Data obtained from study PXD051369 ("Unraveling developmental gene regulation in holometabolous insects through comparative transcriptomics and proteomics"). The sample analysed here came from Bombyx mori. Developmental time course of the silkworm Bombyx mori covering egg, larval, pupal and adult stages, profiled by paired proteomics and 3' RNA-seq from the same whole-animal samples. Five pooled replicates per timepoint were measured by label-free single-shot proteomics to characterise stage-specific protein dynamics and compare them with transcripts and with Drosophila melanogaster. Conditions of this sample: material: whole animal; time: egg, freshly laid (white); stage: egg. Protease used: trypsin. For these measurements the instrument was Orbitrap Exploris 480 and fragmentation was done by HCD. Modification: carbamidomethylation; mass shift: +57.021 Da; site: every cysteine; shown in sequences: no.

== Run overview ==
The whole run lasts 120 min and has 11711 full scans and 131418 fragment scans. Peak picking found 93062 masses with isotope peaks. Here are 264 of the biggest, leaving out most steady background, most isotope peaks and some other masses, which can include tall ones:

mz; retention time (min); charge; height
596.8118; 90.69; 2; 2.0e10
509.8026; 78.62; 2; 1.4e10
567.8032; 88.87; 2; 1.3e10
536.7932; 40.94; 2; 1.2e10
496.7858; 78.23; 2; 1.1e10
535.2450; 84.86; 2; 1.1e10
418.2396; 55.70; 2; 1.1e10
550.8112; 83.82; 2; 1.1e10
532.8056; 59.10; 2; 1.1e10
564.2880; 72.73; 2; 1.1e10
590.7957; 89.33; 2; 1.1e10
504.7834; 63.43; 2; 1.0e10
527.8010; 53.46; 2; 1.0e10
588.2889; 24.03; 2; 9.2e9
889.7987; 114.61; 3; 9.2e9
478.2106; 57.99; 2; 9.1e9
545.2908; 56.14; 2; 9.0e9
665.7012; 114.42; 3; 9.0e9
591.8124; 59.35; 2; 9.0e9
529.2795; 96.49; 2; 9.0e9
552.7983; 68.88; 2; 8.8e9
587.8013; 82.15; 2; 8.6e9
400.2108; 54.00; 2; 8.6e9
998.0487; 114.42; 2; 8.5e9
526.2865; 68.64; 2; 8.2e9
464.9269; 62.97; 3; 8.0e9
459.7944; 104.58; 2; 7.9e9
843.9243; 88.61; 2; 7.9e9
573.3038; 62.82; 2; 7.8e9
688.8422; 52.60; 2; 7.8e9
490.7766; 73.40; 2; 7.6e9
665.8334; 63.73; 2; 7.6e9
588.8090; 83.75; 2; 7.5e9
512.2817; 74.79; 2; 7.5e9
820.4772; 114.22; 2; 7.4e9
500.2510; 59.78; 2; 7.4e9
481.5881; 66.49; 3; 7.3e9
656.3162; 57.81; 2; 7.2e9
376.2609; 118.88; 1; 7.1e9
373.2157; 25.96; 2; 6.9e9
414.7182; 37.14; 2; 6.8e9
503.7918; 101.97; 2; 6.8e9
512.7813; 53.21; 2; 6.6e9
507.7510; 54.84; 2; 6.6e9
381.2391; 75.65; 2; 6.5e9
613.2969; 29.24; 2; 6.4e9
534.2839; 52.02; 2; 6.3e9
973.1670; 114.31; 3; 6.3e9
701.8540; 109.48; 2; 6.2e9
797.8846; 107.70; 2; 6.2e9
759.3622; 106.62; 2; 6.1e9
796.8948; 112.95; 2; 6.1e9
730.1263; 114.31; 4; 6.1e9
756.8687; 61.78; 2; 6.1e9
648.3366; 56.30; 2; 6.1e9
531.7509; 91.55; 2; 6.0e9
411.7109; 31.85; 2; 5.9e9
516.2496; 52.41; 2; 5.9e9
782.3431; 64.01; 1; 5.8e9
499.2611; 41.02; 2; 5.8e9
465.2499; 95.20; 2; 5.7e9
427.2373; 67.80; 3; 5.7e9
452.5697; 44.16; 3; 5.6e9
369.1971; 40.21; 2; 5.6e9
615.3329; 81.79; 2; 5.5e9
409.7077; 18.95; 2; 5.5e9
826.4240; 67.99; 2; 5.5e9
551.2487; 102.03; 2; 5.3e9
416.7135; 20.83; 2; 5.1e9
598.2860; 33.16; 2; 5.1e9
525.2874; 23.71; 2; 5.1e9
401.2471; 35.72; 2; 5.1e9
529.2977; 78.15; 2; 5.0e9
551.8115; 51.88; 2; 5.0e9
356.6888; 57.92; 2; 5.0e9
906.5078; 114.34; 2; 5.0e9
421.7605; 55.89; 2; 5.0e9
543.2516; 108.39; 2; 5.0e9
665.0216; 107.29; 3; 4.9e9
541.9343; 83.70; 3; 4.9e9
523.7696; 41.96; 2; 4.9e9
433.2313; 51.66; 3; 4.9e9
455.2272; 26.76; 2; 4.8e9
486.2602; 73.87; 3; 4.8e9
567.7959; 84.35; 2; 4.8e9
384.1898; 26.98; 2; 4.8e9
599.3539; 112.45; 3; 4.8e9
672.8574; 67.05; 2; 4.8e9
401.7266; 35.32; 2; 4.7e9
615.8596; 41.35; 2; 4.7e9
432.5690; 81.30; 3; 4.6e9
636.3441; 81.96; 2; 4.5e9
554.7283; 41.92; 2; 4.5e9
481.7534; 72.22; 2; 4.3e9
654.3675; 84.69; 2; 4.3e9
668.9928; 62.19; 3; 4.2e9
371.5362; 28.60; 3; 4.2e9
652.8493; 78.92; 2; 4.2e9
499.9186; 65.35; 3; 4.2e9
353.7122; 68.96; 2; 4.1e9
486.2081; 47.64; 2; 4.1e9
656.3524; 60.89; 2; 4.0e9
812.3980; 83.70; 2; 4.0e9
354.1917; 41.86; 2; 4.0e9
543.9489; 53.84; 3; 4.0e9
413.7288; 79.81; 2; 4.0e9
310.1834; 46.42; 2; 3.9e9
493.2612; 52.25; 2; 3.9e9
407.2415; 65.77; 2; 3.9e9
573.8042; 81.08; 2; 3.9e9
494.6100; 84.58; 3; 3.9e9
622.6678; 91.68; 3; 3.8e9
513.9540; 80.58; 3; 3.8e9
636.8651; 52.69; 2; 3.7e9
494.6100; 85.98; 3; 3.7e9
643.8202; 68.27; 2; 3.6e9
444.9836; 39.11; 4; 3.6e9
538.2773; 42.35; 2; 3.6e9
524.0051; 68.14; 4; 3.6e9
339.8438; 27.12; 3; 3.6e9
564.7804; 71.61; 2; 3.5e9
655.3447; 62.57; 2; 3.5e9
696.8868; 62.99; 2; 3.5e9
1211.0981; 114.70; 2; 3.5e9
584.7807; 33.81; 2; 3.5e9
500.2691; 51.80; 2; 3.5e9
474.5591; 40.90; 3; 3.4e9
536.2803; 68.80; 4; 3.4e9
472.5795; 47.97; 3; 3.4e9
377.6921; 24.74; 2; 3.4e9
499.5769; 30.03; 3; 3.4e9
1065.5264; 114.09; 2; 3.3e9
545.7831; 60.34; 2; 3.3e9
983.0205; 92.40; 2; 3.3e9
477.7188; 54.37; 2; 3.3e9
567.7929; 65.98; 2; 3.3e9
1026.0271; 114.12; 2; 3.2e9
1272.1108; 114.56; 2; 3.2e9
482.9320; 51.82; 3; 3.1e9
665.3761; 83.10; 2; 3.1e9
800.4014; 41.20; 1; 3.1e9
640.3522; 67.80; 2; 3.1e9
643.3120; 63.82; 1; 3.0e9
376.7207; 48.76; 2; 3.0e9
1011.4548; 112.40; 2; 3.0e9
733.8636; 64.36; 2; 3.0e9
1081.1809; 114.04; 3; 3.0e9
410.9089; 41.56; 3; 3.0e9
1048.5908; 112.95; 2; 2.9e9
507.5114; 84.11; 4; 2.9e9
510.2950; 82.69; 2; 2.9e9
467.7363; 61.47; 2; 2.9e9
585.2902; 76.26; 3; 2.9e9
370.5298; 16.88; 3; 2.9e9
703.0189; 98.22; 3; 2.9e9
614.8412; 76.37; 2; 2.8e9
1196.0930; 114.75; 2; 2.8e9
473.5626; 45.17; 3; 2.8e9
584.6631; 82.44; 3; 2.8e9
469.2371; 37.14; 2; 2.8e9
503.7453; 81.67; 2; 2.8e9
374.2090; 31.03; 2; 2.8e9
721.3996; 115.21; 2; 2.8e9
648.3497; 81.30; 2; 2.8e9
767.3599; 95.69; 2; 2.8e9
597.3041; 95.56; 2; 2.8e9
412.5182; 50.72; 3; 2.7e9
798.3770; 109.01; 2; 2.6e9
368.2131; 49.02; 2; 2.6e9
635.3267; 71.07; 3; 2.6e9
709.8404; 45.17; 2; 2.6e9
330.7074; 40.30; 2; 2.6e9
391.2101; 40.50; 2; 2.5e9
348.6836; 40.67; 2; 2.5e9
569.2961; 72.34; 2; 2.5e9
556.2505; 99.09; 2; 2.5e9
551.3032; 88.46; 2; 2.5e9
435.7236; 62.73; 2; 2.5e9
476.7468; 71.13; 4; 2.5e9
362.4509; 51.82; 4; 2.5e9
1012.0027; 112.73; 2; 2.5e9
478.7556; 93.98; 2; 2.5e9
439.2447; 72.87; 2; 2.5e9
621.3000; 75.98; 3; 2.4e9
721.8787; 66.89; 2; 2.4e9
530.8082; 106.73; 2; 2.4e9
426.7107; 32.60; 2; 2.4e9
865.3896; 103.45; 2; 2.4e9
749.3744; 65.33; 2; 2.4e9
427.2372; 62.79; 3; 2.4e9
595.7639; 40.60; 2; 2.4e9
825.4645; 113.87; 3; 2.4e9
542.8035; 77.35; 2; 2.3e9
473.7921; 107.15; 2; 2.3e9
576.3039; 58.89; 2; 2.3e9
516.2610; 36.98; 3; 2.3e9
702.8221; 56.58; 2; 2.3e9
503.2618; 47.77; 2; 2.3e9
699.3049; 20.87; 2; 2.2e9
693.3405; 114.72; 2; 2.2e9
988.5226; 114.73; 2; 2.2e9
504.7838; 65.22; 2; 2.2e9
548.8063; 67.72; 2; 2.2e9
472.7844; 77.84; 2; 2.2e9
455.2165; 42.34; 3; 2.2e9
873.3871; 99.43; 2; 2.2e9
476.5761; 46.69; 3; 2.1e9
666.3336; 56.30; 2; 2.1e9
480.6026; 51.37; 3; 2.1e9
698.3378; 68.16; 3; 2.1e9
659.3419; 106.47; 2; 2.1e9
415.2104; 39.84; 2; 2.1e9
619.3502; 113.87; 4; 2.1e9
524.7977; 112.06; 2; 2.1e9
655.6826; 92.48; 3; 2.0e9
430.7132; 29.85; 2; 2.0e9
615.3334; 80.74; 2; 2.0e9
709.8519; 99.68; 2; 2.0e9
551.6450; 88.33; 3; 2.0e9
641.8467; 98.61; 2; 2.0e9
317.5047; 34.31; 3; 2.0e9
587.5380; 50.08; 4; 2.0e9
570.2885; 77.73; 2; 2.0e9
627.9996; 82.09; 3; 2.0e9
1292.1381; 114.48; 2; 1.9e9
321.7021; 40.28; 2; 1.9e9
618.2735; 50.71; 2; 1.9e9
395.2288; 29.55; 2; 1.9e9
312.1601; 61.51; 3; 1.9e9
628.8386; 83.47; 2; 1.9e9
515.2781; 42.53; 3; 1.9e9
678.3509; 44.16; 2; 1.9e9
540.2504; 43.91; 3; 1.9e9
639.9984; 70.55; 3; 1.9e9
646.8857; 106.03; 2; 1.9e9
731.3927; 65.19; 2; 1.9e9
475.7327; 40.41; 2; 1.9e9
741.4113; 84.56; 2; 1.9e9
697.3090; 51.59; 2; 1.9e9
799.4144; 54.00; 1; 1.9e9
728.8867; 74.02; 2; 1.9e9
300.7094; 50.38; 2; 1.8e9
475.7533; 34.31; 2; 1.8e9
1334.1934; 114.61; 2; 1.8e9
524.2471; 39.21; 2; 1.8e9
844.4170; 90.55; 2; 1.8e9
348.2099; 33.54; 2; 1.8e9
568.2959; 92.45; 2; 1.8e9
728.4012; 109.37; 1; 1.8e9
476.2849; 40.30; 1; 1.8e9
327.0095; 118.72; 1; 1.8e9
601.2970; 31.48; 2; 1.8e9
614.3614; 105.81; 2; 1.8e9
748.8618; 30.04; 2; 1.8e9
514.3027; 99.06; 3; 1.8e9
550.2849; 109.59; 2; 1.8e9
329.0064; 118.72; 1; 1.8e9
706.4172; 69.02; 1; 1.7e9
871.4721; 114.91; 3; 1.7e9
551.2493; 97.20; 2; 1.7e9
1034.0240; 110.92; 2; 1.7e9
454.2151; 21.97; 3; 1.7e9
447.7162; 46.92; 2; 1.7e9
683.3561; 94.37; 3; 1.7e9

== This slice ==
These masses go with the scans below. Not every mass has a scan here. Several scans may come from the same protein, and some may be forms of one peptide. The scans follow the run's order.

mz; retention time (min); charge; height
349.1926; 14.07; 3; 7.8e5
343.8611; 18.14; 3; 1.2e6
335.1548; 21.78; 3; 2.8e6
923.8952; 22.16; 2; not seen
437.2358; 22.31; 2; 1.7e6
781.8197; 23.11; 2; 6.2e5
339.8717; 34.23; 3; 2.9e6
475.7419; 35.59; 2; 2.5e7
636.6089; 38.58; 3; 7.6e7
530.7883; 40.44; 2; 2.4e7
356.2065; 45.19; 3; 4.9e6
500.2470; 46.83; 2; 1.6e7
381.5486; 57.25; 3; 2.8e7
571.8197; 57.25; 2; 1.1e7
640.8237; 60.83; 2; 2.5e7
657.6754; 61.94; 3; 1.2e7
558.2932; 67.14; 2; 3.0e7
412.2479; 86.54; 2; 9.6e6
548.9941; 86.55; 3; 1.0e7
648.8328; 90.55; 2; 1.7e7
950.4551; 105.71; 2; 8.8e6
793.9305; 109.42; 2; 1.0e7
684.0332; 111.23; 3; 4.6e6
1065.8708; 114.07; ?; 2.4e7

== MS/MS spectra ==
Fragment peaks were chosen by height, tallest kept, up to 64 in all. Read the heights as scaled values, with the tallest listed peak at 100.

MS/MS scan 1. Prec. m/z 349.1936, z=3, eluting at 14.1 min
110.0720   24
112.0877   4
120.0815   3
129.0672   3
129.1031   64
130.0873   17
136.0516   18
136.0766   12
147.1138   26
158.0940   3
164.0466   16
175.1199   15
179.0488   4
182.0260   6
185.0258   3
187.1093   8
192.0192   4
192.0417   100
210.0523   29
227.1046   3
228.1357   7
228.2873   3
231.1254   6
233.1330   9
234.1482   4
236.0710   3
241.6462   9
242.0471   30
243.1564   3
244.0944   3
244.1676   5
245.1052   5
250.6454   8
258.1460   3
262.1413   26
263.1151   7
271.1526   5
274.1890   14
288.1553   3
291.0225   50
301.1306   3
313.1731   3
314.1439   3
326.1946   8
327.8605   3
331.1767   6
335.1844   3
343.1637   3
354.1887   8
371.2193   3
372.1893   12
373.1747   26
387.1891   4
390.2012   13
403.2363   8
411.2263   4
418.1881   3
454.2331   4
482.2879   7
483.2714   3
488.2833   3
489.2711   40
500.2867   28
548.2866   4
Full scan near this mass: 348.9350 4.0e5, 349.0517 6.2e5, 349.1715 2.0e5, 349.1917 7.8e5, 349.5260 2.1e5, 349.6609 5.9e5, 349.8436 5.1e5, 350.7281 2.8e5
Rank 1: RNM[+15.9949]KPEVR
ID confidence: probable, 90%
Protein: Large ribosomal subunit protein eL24 (RpL24, Q5UAR4)
Peak labels: [(112.0877, "R-NH3 immonium"), (136.0766, "b2 2+"), (158.0940, "y1-NH3"), (175.1199, "y1"), (243.1564, "a2"), (250.6454, "y4 2+"), (271.1526, "b2"), (274.1890, "y2"), (327.8605, "p-CH4SO 3+"), (354.1887, "b3-CH4SO"), (403.2363, "y3"), (418.1881, "b3"), (482.2879, "b4-CH4SO"), (500.2867, "y4")]

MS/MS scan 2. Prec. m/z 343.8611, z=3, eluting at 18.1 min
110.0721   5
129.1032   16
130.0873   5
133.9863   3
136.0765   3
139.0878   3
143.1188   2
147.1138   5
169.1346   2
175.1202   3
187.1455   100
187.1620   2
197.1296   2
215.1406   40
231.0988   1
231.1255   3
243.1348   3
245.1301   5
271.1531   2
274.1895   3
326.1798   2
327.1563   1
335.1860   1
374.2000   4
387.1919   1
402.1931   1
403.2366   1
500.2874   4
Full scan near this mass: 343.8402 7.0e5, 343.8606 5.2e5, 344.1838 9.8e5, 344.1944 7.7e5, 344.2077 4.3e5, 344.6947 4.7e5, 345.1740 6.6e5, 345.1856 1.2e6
Relative to scan 1, the neutral mass is about 16.00 Da lighter. Recurring here: that scan's b2, y1, y2, y3 and y4. Moved by the same mass: that scan's b3 to 402.1931.
Rank 1: RNMKPEVR
ID confidence: probable, 90%
Protein: Large ribosomal subunit protein eL24 (RpL24, Q5UAR4)
Peak labels: [(175.1202, "y1"), (271.1531, "b2"), (274.1895, "y2"), (374.2000, "a3"), (402.1931, "b3"), (403.2366, "y3"), (500.2874, "y4")]

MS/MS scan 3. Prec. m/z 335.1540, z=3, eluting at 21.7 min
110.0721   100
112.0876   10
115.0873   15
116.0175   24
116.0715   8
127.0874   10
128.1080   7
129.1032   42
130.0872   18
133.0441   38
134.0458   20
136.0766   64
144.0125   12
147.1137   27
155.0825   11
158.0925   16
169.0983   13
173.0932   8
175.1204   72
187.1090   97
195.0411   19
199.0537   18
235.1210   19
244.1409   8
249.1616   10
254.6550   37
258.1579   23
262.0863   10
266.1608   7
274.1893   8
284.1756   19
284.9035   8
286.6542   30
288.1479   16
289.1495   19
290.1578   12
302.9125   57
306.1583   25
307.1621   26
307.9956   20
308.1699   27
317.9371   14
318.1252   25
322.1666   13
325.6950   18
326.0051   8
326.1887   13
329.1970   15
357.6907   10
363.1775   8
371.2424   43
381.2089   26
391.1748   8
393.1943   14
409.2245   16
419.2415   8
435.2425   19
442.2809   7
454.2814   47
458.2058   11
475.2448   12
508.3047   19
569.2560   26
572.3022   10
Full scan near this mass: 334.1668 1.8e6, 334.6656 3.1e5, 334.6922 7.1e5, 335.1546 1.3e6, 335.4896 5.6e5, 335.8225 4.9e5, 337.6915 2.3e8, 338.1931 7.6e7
Rank 1: CEAAHLM[+15.9949]R
ID confidence: confident, 99%
Protein: Large ribosomal subunit protein eL24 (RpL24, Q5UAR4)
Peak labels: [(110.0721, "H immonium"), (112.0876, "R-NH3 immonium"), (133.0441, "a1"), (158.0925, "y1-NH3"), (175.1204, "y1"), (254.6550, "y4-CH4SO 2+"), (258.1579, "y2-CH4SO"), (262.0863, "a2"), (286.6542, "y4 2+"), (325.6950, "y6-CH4SO 2+"), (357.6907, "y6 2+"), (371.2424, "y3-CH4SO"), (435.2425, "y3"), (508.3047, "y4-CH4SO"), (572.3022, "y4")]

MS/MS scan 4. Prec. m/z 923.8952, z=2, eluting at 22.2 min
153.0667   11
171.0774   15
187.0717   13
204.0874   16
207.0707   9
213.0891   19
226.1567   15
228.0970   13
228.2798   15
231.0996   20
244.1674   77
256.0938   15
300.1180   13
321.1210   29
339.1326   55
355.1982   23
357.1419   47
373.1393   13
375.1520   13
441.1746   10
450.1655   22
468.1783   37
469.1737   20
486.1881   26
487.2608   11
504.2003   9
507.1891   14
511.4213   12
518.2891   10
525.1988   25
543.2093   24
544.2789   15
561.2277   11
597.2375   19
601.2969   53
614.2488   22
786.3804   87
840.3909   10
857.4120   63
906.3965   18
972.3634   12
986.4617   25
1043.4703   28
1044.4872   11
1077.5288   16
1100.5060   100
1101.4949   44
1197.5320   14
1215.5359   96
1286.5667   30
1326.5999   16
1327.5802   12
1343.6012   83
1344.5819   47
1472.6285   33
Rank 1: EGSTEGADGGEAGQGGNEPK
ID confidence: confident, 99%
Protein: Serine incorporator (733066, A0A8R2QXJ1)
Peak labels: [(187.0717, "b2"), (213.0891, "internal-TE-H2O"), (226.1567, "y2-H2O"), (231.0996, "internal-TE"), (244.1674, "y2"), (256.0938, "b3-H2O"), (355.1982, "y3-H2O"), (357.1419, "b4-H2O"), (373.1393, "internal-EGAD"), (375.1520, "b4"), (486.1881, "b5-H2O"), (487.2608, "y4"), (504.2003, "b5"), (543.2093, "b6-H2O"), (544.2789, "y5"), (561.2277, "b6"), (601.2969, "y6"), (614.2488, "b7-H2O"), (786.3804, "y8"), (840.3909, "y9-NH3"), (857.4120, "y9"), (972.3634, "b11-H2O"), (986.4617, "y10"), (1043.4703, "y11"), (1100.5060, "y12"), (1197.5320, "y13-H2O"), (1215.5359, "y13"), (1286.5667, "y14"), (1343.6012, "y15"), (1472.6285, "y16")]

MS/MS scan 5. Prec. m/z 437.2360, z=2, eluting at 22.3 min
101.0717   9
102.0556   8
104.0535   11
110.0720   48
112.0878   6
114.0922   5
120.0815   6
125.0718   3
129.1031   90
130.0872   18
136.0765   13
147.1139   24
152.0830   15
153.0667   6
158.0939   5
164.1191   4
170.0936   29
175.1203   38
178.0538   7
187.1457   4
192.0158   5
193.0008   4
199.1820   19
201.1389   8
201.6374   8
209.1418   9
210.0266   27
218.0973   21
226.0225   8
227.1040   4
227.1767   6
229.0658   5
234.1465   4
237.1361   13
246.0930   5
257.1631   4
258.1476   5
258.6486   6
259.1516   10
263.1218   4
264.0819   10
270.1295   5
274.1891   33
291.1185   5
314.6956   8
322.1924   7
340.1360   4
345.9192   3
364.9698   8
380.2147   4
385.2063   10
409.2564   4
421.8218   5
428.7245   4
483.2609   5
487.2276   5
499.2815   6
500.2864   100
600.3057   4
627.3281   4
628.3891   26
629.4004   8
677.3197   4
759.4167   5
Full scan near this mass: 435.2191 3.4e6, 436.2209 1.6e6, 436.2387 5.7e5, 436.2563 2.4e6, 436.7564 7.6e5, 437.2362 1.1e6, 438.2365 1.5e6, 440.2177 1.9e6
Against scan 2, the neutral mass is about 156.10 Da lighter. Shared peaks include scan 2's y1, y2 and y4. Shifted by that mass: scan 2's b3 to 246.0930 (b2 here).
Rank 1: NMKPEVR
ID confidence: confident, 99%
Protein: Large ribosomal subunit protein eL24 (RpL24, Q5UAR4)
Peak labels: [(102.0556, "E immonium"), (104.0535, "M immonium"), (112.0878, "R-NH3 immonium"), (158.0939, "y1-NH3"), (175.1203, "y1"), (218.0973, "a2"), (229.0658, "b2-NH3"), (246.0930, "b2"), (257.1631, "y2-NH3"), (274.1891, "y2"), (314.6956, "y5 2+"), (380.2147, "y6 2+"), (428.7245, "p-NH3 2+"), (483.2609, "y4-NH3"), (500.2864, "y4"), (628.3891, "y5"), (759.4167, "y6")]

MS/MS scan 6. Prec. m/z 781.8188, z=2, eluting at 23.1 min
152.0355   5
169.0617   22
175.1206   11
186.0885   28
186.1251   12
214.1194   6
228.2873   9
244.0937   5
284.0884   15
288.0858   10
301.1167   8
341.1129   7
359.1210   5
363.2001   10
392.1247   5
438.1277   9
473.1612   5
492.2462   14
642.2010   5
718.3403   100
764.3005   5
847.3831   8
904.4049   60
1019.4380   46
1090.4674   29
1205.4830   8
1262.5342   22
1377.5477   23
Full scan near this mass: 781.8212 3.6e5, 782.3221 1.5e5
Rank 1: GQDGDADGEPEESTR
ID confidence: confident, 99%
Protein: Acidic leucine-rich nuclear phosphoprotein 32 family member A (A0A8R2G6X4)
Peak labels: [(169.0617, "b2-NH3"), (175.1206, "y1"), (186.0885, "b2"), (244.0937, "internal-QD"), (284.0884, "b3-NH3"), (288.0858, "internal-DGD"), (301.1167, "b3"), (341.1129, "b4-NH3"), (359.1210, "internal-DGDA"), (363.2001, "y3"), (473.1612, "b5"), (492.2462, "y4"), (642.2010, "b7-NH3"), (718.3403, "y6"), (847.3831, "y7"), (904.4049, "y8"), (1019.4380, "y9"), (1090.4674, "y10"), (1205.4830, "y11"), (1262.5342, "y12"), (1377.5477, "y13")]

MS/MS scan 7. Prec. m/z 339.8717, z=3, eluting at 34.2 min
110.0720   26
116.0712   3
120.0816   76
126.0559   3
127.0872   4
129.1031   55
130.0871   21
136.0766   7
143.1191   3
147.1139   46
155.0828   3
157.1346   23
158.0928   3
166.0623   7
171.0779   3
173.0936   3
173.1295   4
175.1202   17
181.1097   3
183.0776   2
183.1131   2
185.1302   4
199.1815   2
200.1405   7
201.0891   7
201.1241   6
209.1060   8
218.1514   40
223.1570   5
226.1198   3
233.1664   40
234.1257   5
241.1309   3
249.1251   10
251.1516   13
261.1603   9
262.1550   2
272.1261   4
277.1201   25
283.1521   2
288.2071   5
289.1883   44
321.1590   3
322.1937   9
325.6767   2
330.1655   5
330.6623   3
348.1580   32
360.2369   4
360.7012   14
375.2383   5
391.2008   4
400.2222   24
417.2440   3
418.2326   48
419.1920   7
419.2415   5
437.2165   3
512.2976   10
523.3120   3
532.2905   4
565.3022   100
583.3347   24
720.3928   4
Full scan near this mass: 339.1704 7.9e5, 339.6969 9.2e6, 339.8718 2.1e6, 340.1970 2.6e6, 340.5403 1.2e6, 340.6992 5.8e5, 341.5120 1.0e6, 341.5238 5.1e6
Rank 1: AILHAHLSR
ID confidence: confident, 99%
Protein: DnaJ-19 (101738661, H6VTQ9)
Peak labels: [(110.0720, "H immonium"), (157.1346, "a2"), (158.0928, "y1-NH3"), (175.1202, "y1"), (185.1302, "b2"), (262.1550, "y2"), (322.1937, "b6 2+"), (360.7012, "y6 2+"), (375.2383, "y3"), (417.2440, "y7 2+"), (512.2976, "y4"), (583.3347, "y5"), (720.3928, "y6")]

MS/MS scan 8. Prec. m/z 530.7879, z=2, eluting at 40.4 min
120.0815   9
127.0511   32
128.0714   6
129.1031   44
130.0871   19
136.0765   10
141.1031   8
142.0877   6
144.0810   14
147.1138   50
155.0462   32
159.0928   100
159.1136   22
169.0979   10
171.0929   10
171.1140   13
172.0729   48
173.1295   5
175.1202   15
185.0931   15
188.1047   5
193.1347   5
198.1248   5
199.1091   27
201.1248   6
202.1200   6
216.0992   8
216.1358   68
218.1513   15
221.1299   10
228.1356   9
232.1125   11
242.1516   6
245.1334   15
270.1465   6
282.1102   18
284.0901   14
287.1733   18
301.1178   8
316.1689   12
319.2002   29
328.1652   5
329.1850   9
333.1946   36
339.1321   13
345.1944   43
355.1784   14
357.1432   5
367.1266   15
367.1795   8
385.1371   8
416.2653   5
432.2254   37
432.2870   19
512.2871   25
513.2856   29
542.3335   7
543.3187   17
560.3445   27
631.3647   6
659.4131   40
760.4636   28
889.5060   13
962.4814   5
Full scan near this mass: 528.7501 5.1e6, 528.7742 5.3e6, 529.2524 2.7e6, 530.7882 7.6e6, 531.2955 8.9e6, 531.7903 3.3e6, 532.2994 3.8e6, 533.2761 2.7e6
Rank 1: GNETVQLTAK
ID confidence: confident, 99%
Protein: Oligomycin sensitivity conferral protein (733114, Q1HPX2)
Peak labels: [(129.1031, "y1-H2O"), (130.0871, "y1-NH3"), (147.1138, "y1"), (155.0462, "b2-NH3"), (172.0729, "b2"), (201.1248, "y2-NH3"), (218.1513, "y2"), (284.0901, "b3-NH3"), (301.1178, "b3"), (319.2002, "y3"), (329.1850, "internal-TVQ"), (385.1371, "b4-NH3"), (432.2870, "y4"), (542.3335, "y5-H2O"), (543.3187, "y5-NH3"), (560.3445, "y5"), (659.4131, "y6"), (760.4636, "y7"), (889.5060, "y8")]

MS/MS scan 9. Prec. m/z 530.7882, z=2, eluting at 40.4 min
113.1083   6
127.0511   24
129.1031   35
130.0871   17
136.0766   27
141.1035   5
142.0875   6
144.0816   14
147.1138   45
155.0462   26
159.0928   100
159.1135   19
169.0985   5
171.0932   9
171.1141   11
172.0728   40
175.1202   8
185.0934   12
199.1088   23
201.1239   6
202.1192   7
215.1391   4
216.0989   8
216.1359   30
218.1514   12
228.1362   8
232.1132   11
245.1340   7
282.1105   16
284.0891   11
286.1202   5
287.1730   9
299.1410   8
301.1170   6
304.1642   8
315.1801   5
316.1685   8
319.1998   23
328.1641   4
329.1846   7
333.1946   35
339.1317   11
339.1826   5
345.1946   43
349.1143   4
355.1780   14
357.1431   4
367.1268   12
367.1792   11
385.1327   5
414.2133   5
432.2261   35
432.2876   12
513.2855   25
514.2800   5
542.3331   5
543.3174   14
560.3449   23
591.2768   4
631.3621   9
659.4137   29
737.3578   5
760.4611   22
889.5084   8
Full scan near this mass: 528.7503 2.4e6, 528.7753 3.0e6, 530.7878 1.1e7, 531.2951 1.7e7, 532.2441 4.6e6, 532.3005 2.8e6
Same precursor as scan 8 and at about the same time. Recurring here: that scan's y1, y2, y3, y4, y5, y6, y7 and y8.
Rank 1: GNETVQLTAK
ID confidence: confident, 99%
Protein: Oligomycin sensitivity conferral protein (733114, Q1HPX2)
Peak labels: [(129.1031, "y1-H2O"), (130.0871, "y1-NH3"), (147.1138, "y1"), (155.0462, "b2-NH3"), (172.0728, "b2"), (201.1239, "y2-NH3"), (218.1514, "y2"), (284.0891, "b3-NH3"), (301.1170, "b3"), (319.1998, "y3"), (329.1846, "internal-TVQ"), (432.2876, "y4"), (542.3331, "y5-H2O"), (543.3174, "y5-NH3"), (560.3449, "y5"), (659.4137, "y6"), (760.4611, "y7"), (889.5084, "y8")]

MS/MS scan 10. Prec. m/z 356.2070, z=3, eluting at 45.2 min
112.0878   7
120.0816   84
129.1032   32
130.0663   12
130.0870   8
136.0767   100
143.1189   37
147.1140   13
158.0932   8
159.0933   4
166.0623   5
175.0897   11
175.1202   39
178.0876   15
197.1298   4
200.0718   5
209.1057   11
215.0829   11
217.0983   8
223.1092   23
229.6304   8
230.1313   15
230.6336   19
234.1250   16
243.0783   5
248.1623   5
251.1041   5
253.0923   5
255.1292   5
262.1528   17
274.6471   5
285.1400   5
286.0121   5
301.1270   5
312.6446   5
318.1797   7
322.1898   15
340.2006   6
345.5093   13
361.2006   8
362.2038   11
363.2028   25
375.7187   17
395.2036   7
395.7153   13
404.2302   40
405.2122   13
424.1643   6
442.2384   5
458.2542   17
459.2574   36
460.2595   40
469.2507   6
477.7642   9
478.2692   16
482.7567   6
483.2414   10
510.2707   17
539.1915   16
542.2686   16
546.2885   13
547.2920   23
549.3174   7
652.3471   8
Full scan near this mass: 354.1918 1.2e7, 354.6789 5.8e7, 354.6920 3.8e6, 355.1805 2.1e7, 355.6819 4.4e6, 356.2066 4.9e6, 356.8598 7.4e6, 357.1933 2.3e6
Rank 1: LAHLNLSGNK
ID confidence: probable, 90%
Protein: Acidic leucine-rich nuclear phosphoprotein 32 family member A (A0A8R2G6X4)
Peak labels: [(129.1032, "y1-H2O"), (130.0870, "y1-NH3"), (147.1140, "y1"), (318.1797, "y3"), (322.1898, "b3"), (405.2122, "y4"), (549.3174, "b5")]

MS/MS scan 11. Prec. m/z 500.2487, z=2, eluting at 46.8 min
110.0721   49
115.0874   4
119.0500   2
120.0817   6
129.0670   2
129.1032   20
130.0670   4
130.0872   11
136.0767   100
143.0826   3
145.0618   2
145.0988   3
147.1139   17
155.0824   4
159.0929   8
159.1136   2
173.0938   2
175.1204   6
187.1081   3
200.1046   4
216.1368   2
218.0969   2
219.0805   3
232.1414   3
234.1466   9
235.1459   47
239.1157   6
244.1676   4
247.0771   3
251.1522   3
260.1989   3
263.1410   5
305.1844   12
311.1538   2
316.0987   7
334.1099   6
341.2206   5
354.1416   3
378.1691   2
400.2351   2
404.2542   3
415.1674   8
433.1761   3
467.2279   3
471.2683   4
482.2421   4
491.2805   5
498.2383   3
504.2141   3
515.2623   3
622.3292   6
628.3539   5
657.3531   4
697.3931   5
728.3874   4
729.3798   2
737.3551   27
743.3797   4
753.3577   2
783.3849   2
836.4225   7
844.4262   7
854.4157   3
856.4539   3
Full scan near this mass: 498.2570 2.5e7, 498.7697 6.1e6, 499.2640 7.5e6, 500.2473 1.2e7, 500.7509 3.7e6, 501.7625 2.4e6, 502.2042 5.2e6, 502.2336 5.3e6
Rank 1: YVDMSVASK
ID confidence: confident, 99%
Protein: Oligomycin sensitivity conferral protein (733114, Q1HPX2)
Peak labels: [(129.1032, "y1-H2O"), (130.0872, "y1-NH3"), (136.0767, "Y immonium"), (147.1139, "y1"), (159.1136, "internal-SV-CO"), (187.1081, "internal-SV"), (216.1368, "y2-H2O"), (219.0805, "internal-MS"), (234.1466, "y2"), (235.1459, "a2"), (247.0771, "internal-DM"), (263.1410, "b2"), (305.1844, "y3"), (316.0987, "internal-DMS-H2O"), (334.1099, "internal-DMS"), (378.1691, "b3"), (404.2542, "y4"), (433.1761, "internal-VDMS"), (622.3292, "y6"), (737.3551, "y7"), (836.4225, "y8")]

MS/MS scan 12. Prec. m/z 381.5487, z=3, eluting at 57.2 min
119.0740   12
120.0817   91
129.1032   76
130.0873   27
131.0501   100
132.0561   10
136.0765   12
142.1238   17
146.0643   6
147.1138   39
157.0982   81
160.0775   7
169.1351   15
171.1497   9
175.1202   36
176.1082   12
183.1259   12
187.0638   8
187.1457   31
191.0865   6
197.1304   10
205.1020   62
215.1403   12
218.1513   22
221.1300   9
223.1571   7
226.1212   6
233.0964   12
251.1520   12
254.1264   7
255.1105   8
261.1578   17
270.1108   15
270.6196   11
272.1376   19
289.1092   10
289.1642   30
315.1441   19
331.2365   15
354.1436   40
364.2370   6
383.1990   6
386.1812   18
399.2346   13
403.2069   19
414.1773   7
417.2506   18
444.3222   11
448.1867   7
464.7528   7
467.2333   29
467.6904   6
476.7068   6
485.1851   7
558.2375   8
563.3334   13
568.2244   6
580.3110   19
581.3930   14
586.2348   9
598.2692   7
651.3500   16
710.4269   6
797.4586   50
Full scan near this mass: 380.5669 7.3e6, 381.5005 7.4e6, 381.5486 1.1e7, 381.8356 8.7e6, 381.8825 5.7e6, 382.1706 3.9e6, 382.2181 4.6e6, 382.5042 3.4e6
Rank 1: ITMSEHILAK
ID confidence: confident, 99%
Protein: Serine incorporator (733066, A0A8R2QXJ1)
Peak labels: [(129.1032, "y1-H2O"), (130.0873, "y1-NH3"), (147.1138, "y1"), (187.1457, "a2"), (197.1304, "b2-H2O"), (215.1403, "b2"), (218.1513, "y2"), (331.2365, "y3"), (399.2346, "y7 2+"), (444.3222, "y4"), (464.7528, "y8 2+"), (710.4269, "y6"), (797.4586, "y7")]

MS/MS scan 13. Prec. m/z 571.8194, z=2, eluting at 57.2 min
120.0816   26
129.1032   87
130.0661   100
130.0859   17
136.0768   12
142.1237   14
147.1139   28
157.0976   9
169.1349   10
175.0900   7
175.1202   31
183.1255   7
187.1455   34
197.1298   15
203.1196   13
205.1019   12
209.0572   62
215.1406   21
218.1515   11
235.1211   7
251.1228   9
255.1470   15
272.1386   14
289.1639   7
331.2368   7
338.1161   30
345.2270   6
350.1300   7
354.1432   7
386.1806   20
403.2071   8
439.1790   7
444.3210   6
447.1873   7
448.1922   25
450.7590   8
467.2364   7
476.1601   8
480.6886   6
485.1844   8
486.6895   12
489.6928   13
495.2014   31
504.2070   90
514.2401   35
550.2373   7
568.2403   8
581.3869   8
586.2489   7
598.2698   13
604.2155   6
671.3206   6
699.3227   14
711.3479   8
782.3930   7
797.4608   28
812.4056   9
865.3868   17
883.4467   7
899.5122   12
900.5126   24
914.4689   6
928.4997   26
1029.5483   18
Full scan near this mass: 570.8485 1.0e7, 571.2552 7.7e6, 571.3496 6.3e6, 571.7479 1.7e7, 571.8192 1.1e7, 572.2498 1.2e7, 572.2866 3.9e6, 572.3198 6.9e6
Same neutral mass as scan 12, in a different charge state and at about the same time. Recurring here: that scan's b2, y1, y2, y3, y4 and y7.
Rank 1: ITMSEHILAK
ID confidence: confident, 99%
Protein: Serine incorporator (733066, A0A8R2QXJ1)
Peak labels: [(129.1032, "y1-H2O"), (130.0859, "y1-NH3"), (147.1139, "y1"), (187.1455, "a2"), (197.1298, "b2-H2O"), (215.1406, "b2"), (218.1515, "y2"), (331.2368, "y3"), (354.1432, "internal-SEH"), (444.3210, "y4"), (485.1844, "internal-MSEH"), (581.3869, "y5"), (671.3206, "a6"), (699.3227, "b6"), (797.4608, "y7"), (812.4056, "b7"), (928.4997, "y8"), (1029.5483, "y9")]

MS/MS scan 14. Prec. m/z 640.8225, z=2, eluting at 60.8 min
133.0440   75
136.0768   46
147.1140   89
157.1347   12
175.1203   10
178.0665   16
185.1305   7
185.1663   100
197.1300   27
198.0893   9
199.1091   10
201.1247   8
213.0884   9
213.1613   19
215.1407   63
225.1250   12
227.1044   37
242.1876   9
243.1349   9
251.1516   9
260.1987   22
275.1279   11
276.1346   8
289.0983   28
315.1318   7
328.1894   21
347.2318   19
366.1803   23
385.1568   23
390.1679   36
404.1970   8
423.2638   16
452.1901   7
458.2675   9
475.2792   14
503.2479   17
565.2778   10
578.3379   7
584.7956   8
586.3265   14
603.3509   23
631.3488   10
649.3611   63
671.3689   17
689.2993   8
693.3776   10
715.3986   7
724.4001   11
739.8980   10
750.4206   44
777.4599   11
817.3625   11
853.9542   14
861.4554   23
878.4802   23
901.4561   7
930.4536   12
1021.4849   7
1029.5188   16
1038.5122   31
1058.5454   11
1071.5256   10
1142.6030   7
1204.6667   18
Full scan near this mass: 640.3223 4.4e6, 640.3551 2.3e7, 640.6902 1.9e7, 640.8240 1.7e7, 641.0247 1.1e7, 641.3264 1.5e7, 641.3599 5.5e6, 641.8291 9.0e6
Rank 1: ELCQFQQSIK
ID confidence: confident, 99%
Protein: Oligomycin sensitivity conferral protein (733114, Q1HPX2)
Peak labels: [(133.0440, "C(cam) immonium"), (147.1140, "y1"), (215.1407, "a2"), (225.1250, "b2-H2O"), (242.1876, "y2-H2O"), (243.1349, "b2"), (260.1987, "y2"), (347.2318, "y3"), (385.1568, "b3-H2O"), (404.1970, "internal-QFQ"), (458.2675, "y4-NH3"), (586.3265, "y5-NH3"), (603.3509, "y5"), (750.4206, "y6"), (861.4554, "y7-NH3"), (878.4802, "y7"), (1021.4849, "y8-NH3"), (1038.5122, "y8")]
Apparently also in the isolation window: LVDLHHGEQLKPEYLK [z=3] - b2 213.1613, b3 328.1894, y3 423.2638, b5 578.3379, y5 649.3611, b6 715.3986, y6 777.4599, b8 901.4561, b9 1029.5188, b10 1142.6030, y10 1204.6667

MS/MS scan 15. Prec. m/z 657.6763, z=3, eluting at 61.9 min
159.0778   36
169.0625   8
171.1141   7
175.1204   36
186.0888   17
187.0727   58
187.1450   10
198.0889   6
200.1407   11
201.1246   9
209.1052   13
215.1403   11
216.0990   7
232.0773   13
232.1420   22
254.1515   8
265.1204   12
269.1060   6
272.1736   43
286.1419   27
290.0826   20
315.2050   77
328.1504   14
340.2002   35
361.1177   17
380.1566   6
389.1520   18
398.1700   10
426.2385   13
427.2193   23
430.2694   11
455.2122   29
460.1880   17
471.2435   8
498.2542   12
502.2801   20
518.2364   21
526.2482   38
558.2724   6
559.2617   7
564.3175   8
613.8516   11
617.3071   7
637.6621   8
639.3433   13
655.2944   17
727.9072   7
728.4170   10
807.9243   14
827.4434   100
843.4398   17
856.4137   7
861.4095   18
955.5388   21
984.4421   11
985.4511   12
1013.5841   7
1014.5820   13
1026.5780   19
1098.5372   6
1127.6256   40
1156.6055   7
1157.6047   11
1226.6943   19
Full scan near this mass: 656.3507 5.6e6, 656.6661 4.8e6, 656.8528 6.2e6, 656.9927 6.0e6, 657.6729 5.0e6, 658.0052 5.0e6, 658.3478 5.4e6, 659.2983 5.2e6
Rank 1: GEVACEVVTAKPLDQAQR
ID confidence: confident, 99%
Protein: Oligomycin sensitivity conferral protein (733114, Q1HPX2)
Peak labels: [(159.0778, "a2"), (169.0625, "b2-H2O"), (175.1204, "y1"), (187.0727, "b2"), (286.1419, "b3"), (361.1177, "internal-ACE"), (389.1520, "internal-CEV"), (460.1880, "internal-EVAC"), (502.2801, "y4"), (564.3175, "y10 2+"), (613.8516, "y11 2+"), (617.3071, "y5"), (727.9072, "y13 2+"), (807.9243, "y14 2+"), (827.4434, "y7"), (843.4398, "y15 2+"), (955.5388, "y8"), (1026.5780, "y9"), (1127.6256, "y10"), (1226.6943, "y11")]

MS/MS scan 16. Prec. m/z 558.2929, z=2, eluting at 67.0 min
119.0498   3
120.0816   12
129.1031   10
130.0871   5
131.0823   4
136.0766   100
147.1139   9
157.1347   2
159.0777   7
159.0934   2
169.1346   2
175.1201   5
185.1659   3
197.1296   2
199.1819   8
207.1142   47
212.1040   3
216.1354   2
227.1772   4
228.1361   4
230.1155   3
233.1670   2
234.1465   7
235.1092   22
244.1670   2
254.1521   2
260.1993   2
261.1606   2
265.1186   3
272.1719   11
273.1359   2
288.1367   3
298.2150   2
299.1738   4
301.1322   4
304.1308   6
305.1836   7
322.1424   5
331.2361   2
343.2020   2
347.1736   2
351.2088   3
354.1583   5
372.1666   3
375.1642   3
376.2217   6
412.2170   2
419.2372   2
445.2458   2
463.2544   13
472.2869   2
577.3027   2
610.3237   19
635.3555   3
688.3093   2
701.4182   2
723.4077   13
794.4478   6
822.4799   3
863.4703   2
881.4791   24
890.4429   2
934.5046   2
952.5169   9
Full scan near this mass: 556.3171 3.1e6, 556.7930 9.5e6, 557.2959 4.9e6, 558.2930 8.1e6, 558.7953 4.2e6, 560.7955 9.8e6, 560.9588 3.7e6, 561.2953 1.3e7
Rank 1: YASALFSAASK
ID confidence: confident, 99%
Protein: Oligomycin sensitivity conferral protein (733114, Q1HPX2)
Peak labels: [(120.0816, "F immonium"), (129.1031, "y1-H2O"), (130.0871, "y1-NH3"), (131.0823, "internal-AS-CO"), (136.0766, "Y immonium"), (147.1139, "y1"), (159.0777, "internal-AS"), (207.1142, "a2"), (212.1040, "internal-ASA-H2O"), (216.1354, "y2-H2O"), (230.1155, "internal-ASA"), (233.1670, "internal-LF-CO"), (234.1465, "y2"), (235.1092, "b2"), (261.1606, "internal-LF"), (304.1308, "b3-H2O"), (305.1836, "y3"), (322.1424, "b3"), (343.2020, "internal-ASAL"), (376.2217, "y4"), (445.2458, "y5-H2O"), (463.2544, "y5"), (610.3237, "y6"), (723.4077, "y7"), (794.4478, "y8"), (863.4703, "y9-H2O"), (881.4791, "y9"), (934.5046, "y10-H2O"), (952.5169, "y10")]

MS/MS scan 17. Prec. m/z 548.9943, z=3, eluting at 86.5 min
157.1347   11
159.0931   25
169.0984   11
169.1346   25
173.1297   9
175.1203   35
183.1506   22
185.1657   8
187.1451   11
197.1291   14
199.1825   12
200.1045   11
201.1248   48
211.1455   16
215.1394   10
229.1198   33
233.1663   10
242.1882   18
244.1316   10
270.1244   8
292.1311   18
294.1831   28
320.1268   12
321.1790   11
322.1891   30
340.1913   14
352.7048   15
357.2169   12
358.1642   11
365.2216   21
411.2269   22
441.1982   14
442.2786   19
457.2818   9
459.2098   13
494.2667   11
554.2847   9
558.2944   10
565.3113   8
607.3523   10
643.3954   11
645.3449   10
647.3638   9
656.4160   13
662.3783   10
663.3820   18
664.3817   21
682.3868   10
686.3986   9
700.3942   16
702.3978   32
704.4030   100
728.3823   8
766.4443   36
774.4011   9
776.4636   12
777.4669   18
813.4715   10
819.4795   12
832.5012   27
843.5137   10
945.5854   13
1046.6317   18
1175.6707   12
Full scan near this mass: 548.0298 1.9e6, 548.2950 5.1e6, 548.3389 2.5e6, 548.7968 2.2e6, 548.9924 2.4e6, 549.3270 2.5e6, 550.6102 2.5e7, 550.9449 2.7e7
Rank 1: IKDLETLKPLEAFK
ID confidence: confident, 99%
Protein: Acidic leucine-rich nuclear phosphoprotein 32 family member A (A0A8R2G6X4)
Peak labels: [(242.1882, "b2"), (294.1831, "y2"), (340.1913, "b3-NH3"), (352.7048, "y6 2+"), (357.2169, "b3"), (358.1642, "internal-DLE"), (365.2216, "y3"), (411.2269, "internal-PLEA"), (459.2098, "internal-DLET"), (494.2667, "y4"), (558.2944, "internal-PLEAF"), (607.3523, "y5"), (682.3868, "b6-H2O"), (686.3986, "y6-H2O"), (700.3942, "b6"), (702.3978, "y12 2+"), (704.4030, "y6"), (766.4443, "y13 2+"), (813.4715, "b7"), (832.5012, "y7"), (945.5854, "y8"), (1046.6317, "y9"), (1175.6707, "y10")]

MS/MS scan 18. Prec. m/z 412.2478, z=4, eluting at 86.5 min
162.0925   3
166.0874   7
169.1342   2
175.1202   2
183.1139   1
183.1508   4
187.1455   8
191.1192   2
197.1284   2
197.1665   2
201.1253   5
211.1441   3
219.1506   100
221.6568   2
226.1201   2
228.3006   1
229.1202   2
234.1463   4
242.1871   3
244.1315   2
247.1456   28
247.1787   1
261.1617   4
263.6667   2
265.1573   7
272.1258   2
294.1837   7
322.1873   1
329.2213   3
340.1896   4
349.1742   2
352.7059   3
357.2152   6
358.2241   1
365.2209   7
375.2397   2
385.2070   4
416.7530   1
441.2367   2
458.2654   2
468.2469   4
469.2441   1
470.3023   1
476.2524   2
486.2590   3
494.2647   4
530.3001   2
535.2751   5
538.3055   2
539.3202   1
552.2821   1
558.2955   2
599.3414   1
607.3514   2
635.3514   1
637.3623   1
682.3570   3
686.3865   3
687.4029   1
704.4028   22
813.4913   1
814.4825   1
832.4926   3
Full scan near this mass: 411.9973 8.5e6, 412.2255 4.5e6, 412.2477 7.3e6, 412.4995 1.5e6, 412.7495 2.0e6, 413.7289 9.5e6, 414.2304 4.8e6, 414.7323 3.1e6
Rank 1: IKDLETLKPLEAFK as its M+1 isotope
ID confidence: confident, 99%
Protein: Acidic leucine-rich nuclear phosphoprotein 32 family member A (A0A8R2G6X4)
Peak labels: [(183.1139, "y3 2+"), (242.1871, "b2"), (294.1837, "y2"), (329.2213, "a3"), (340.1896, "b3-NH3"), (352.7059, "y6 2+"), (357.2152, "b3"), (365.2209, "y3"), (416.7530, "y7 2+"), (470.3023, "b4"), (476.2524, "y4-H2O"), (486.2590, "internal-KDLE"), (494.2647, "y4"), (558.2955, "internal-PLEAF"), (599.3414, "b5"), (607.3514, "y5"), (686.3865, "y6-H2O"), (704.4028, "y6"), (814.4825, "y7-H2O"), (832.4926, "y7")]

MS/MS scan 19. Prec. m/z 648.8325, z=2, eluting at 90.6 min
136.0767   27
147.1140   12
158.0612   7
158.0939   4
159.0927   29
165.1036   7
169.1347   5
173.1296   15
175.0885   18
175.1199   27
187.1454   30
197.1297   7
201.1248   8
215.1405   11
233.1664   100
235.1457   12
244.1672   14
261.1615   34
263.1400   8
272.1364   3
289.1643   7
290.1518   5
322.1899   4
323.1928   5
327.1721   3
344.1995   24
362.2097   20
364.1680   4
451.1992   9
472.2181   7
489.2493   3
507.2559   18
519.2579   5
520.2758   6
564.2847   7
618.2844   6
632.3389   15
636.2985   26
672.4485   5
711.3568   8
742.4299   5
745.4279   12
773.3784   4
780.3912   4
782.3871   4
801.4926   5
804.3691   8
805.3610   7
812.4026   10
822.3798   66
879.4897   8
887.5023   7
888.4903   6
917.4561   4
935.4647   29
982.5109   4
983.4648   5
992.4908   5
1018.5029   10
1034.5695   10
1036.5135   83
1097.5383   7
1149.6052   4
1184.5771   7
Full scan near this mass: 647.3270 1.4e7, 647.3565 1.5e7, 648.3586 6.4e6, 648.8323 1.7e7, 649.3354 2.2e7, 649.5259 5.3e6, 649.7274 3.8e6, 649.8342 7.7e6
Rank 1: ISNGLTFLSGCK
ID confidence: probable, 90%
Protein: Acidic leucine-rich nuclear phosphoprotein 32 family member A (A0A8R2G6X4)
Peak labels: [(147.1140, "y1"), (173.1296, "a2"), (201.1248, "b2"), (364.1680, "y3"), (451.1992, "y4"), (564.2847, "y5"), (711.3568, "y6"), (812.4026, "y7"), (982.5109, "y9")]

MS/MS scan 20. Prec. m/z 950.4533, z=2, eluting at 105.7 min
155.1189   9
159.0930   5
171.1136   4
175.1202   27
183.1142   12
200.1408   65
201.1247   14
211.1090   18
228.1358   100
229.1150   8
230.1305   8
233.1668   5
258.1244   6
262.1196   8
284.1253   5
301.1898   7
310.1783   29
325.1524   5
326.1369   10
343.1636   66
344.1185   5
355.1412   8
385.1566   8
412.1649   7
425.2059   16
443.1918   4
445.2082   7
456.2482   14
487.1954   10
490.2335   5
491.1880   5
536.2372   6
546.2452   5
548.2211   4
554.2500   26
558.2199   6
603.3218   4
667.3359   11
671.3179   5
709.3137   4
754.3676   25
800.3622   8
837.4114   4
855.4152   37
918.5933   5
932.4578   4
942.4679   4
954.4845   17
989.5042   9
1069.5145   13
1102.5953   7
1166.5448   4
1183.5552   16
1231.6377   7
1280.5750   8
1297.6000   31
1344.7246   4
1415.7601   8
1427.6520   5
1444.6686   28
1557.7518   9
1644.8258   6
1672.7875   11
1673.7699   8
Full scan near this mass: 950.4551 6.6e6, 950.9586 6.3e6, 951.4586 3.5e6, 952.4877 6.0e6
Rank 1: NLDLFNNDVTSIEDYK
ID confidence: confident, 99%
Protein: Acidic leucine-rich nuclear phosphoprotein 32 family member A (A0A8R2G6X4)
Peak labels: [(183.1142, "internal-VT-H2O"), (200.1408, "a2"), (201.1247, "internal-VT"), (211.1090, "b2-NH3"), (228.1358, "b2"), (262.1196, "internal-FN"), (310.1783, "y2"), (325.1524, "b3-H2O"), (326.1369, "b3-NH3"), (343.1636, "b3"), (425.2059, "y3"), (443.1918, "internal-NNDV"), (456.2482, "b4"), (490.2335, "internal-DLFN"), (491.1880, "internal-FNND"), (536.2372, "y4-H2O"), (554.2500, "y4"), (603.3218, "b5"), (667.3359, "y5"), (754.3676, "y6"), (837.4114, "y7-H2O"), (855.4152, "y7"), (954.4845, "y8"), (1069.5145, "y9"), (1183.5552, "y10"), (1280.5750, "y11-NH3"), (1297.6000, "y11"), (1427.6520, "y12-NH3"), (1444.6686, "y12"), (1557.7518, "y13"), (1672.7875, "y14")]

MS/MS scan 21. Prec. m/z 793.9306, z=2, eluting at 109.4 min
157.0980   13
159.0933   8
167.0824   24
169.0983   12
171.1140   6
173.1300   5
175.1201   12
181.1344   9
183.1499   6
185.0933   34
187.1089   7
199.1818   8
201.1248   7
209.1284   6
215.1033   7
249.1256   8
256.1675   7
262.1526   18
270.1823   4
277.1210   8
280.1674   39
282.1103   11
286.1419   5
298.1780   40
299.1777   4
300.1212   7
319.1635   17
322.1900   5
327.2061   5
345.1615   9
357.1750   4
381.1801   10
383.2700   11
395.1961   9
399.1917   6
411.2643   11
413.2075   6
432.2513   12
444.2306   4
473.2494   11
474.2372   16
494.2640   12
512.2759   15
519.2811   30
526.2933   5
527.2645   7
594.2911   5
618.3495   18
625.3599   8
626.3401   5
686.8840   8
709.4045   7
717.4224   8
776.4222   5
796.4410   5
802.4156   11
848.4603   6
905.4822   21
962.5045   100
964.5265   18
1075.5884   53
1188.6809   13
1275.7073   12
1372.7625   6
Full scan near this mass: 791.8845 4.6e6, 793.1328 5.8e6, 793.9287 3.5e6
Rank 1: VDPSLIGGMVVSIGDK
ID confidence: confident, 99%
Protein: Oligomycin sensitivity conferral protein (733114, Q1HPX2)
Peak labels: [(157.0980, "internal-PS-CO"), (167.0824, "internal-PS-H2O"), (171.1140, "internal-IG"), (173.1300, "internal-SL-CO"), (185.0933, "internal-PS"), (187.1089, "a2"), (201.1248, "internal-SL"), (215.1033, "b2"), (280.1674, "internal-PSL-H2O"), (282.1103, "internal-DPS-H2O"), (286.1419, "internal-IGD"), (298.1780, "internal-PSL"), (300.1212, "internal-DPS"), (319.1635, "y3"), (345.1615, "internal-GGMV"), (381.1801, "b4-H2O"), (399.1917, "b4"), (411.2643, "internal-PSLI"), (413.2075, "internal-DPSL"), (432.2513, "y4"), (494.2640, "b5-H2O"), (512.2759, "b5"), (519.2811, "y5"), (618.3495, "y6"), (625.3599, "b6"), (686.8840, "y14 2+"), (717.4224, "y7"), (848.4603, "y8"), (905.4822, "y9"), (962.5045, "y10"), (1075.5884, "y11"), (1188.6809, "y12"), (1275.7073, "y13"), (1372.7625, "y14")]

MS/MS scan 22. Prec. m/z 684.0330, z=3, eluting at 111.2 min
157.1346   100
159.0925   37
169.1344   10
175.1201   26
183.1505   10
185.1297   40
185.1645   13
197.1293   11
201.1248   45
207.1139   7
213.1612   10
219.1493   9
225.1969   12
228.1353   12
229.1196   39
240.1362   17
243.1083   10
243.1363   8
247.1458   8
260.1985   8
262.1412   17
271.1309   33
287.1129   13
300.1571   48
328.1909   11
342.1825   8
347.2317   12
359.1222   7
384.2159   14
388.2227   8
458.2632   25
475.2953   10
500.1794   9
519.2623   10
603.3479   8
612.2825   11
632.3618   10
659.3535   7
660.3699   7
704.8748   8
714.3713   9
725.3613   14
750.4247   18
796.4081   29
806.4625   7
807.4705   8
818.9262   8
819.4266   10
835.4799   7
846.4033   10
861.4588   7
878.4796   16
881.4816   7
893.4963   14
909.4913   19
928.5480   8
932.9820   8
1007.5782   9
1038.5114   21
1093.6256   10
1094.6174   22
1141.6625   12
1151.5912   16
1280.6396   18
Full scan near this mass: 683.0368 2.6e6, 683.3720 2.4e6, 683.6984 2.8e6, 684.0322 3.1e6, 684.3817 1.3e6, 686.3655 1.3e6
Rank 1: ALDIVEKELCQFQQSIK as its M+1 isotope
ID confidence: confident, 99%
Protein: Oligomycin sensitivity conferral protein (733114, Q1HPX2)
Peak labels: [(157.1346, "a2"), (185.1297, "b2"), (260.1985, "y2"), (300.1571, "b3"), (328.1909, "internal-DIV"), (347.2317, "y3"), (458.2632, "y4-NH3"), (475.2953, "y4"), (603.3479, "y5"), (704.8748, "y11 2+"), (750.4247, "y6"), (818.9262, "y13 2+"), (819.4266, "y13 2+ isotope"), (861.4588, "y7-NH3"), (878.4796, "y7"), (932.9820, "y15 2+"), (1038.5114, "y8"), (1151.5912, "y9"), (1280.6396, "y10")]

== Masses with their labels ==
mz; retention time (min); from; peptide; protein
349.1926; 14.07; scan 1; RNM[+15.9949]KPEVR; RpL24
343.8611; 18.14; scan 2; RNMKPEVR; RpL24
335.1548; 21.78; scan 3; CEAAHLM[+15.9949]R; RpL24
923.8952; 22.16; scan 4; EGSTEGADGGEAGQGGNEPK; Serine incorporator (A0A8R2QXJ1)
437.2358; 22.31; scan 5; NMKPEVR; RpL24
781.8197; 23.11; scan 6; GQDGDADGEPEESTR; Acidic leucine-rich nuclear phosphoprotein 32 family member A (A0A8R2G6X4)
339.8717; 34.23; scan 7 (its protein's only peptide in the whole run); AILHAHLSR; DnaJ-19 (H6VTQ9) (rests on one peptide)
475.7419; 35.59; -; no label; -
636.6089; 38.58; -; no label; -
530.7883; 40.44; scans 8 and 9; GNETVQLTAK; Oligomycin sensitivity conferral protein (Q1HPX2)
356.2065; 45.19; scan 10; LAHLNLSGNK; Acidic leucine-rich nuclear phosphoprotein 32 family member A (A0A8R2G6X4)
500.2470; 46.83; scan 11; YVDMSVASK; Oligomycin sensitivity conferral protein (Q1HPX2)
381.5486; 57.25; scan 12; ITMSEHILAK; Serine incorporator (A0A8R2QXJ1)
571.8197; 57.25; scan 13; ITMSEHILAK; Serine incorporator (A0A8R2QXJ1)
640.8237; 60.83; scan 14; ELCQFQQSIK; Oligomycin sensitivity conferral protein (Q1HPX2)
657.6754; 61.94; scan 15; GEVACEVVTAKPLDQAQR; Oligomycin sensitivity conferral protein (Q1HPX2)
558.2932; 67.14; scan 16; YASALFSAASK; Oligomycin sensitivity conferral protein (Q1HPX2)
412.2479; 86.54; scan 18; IKDLETLKPLEAFK as its M+1 isotope; Acidic leucine-rich nuclear phosphoprotein 32 family member A (A0A8R2G6X4)
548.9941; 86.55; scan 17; IKDLETLKPLEAFK; Acidic leucine-rich nuclear phosphoprotein 32 family member A (A0A8R2G6X4)
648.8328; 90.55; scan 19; ISNGLTFLSGCK; Acidic leucine-rich nuclear phosphoprotein 32 family member A (A0A8R2G6X4)
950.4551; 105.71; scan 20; NLDLFNNDVTSIEDYK; Acidic leucine-rich nuclear phosphoprotein 32 family member A (A0A8R2G6X4)
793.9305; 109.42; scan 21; VDPSLIGGMVVSIGDK; Oligomycin sensitivity conferral protein (Q1HPX2)
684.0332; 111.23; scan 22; ALDIVEKELCQFQQSIK as its M+1 isotope; Oligomycin sensitivity conferral protein (Q1HPX2)
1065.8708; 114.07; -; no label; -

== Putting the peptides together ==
- Scans 1, 2, 3 and 5: 3 peptides of Large ribosomal subunit protein eL24 (RpL24, Q5UAR4). These scans cover residues 36-43 and 94-101 of its 155 residues.
- Scans 4, 12 and 13: 2 peptides of Serine incorporator (733066, A0A8R2QXJ1). These scans cover residues 342-371 of its 450 residues.
- Scans 6, 10, 17, 18, 19 and 20: 5 peptides of Acidic leucine-rich nuclear phosphoprotein 32 family member A (A0A8R2G6X4). These scans cover residues 74-85, 87-110, 114-129 and 283-297 of its 309 residues.
- Scans 8, 9, 11, 14, 15, 16, 21 and 22: 7 peptides of Oligomycin sensitivity conferral protein (733114, Q1HPX2). These scans cover residues 36-46, 49-65, 123-140 and 153-187 of its 199 residues.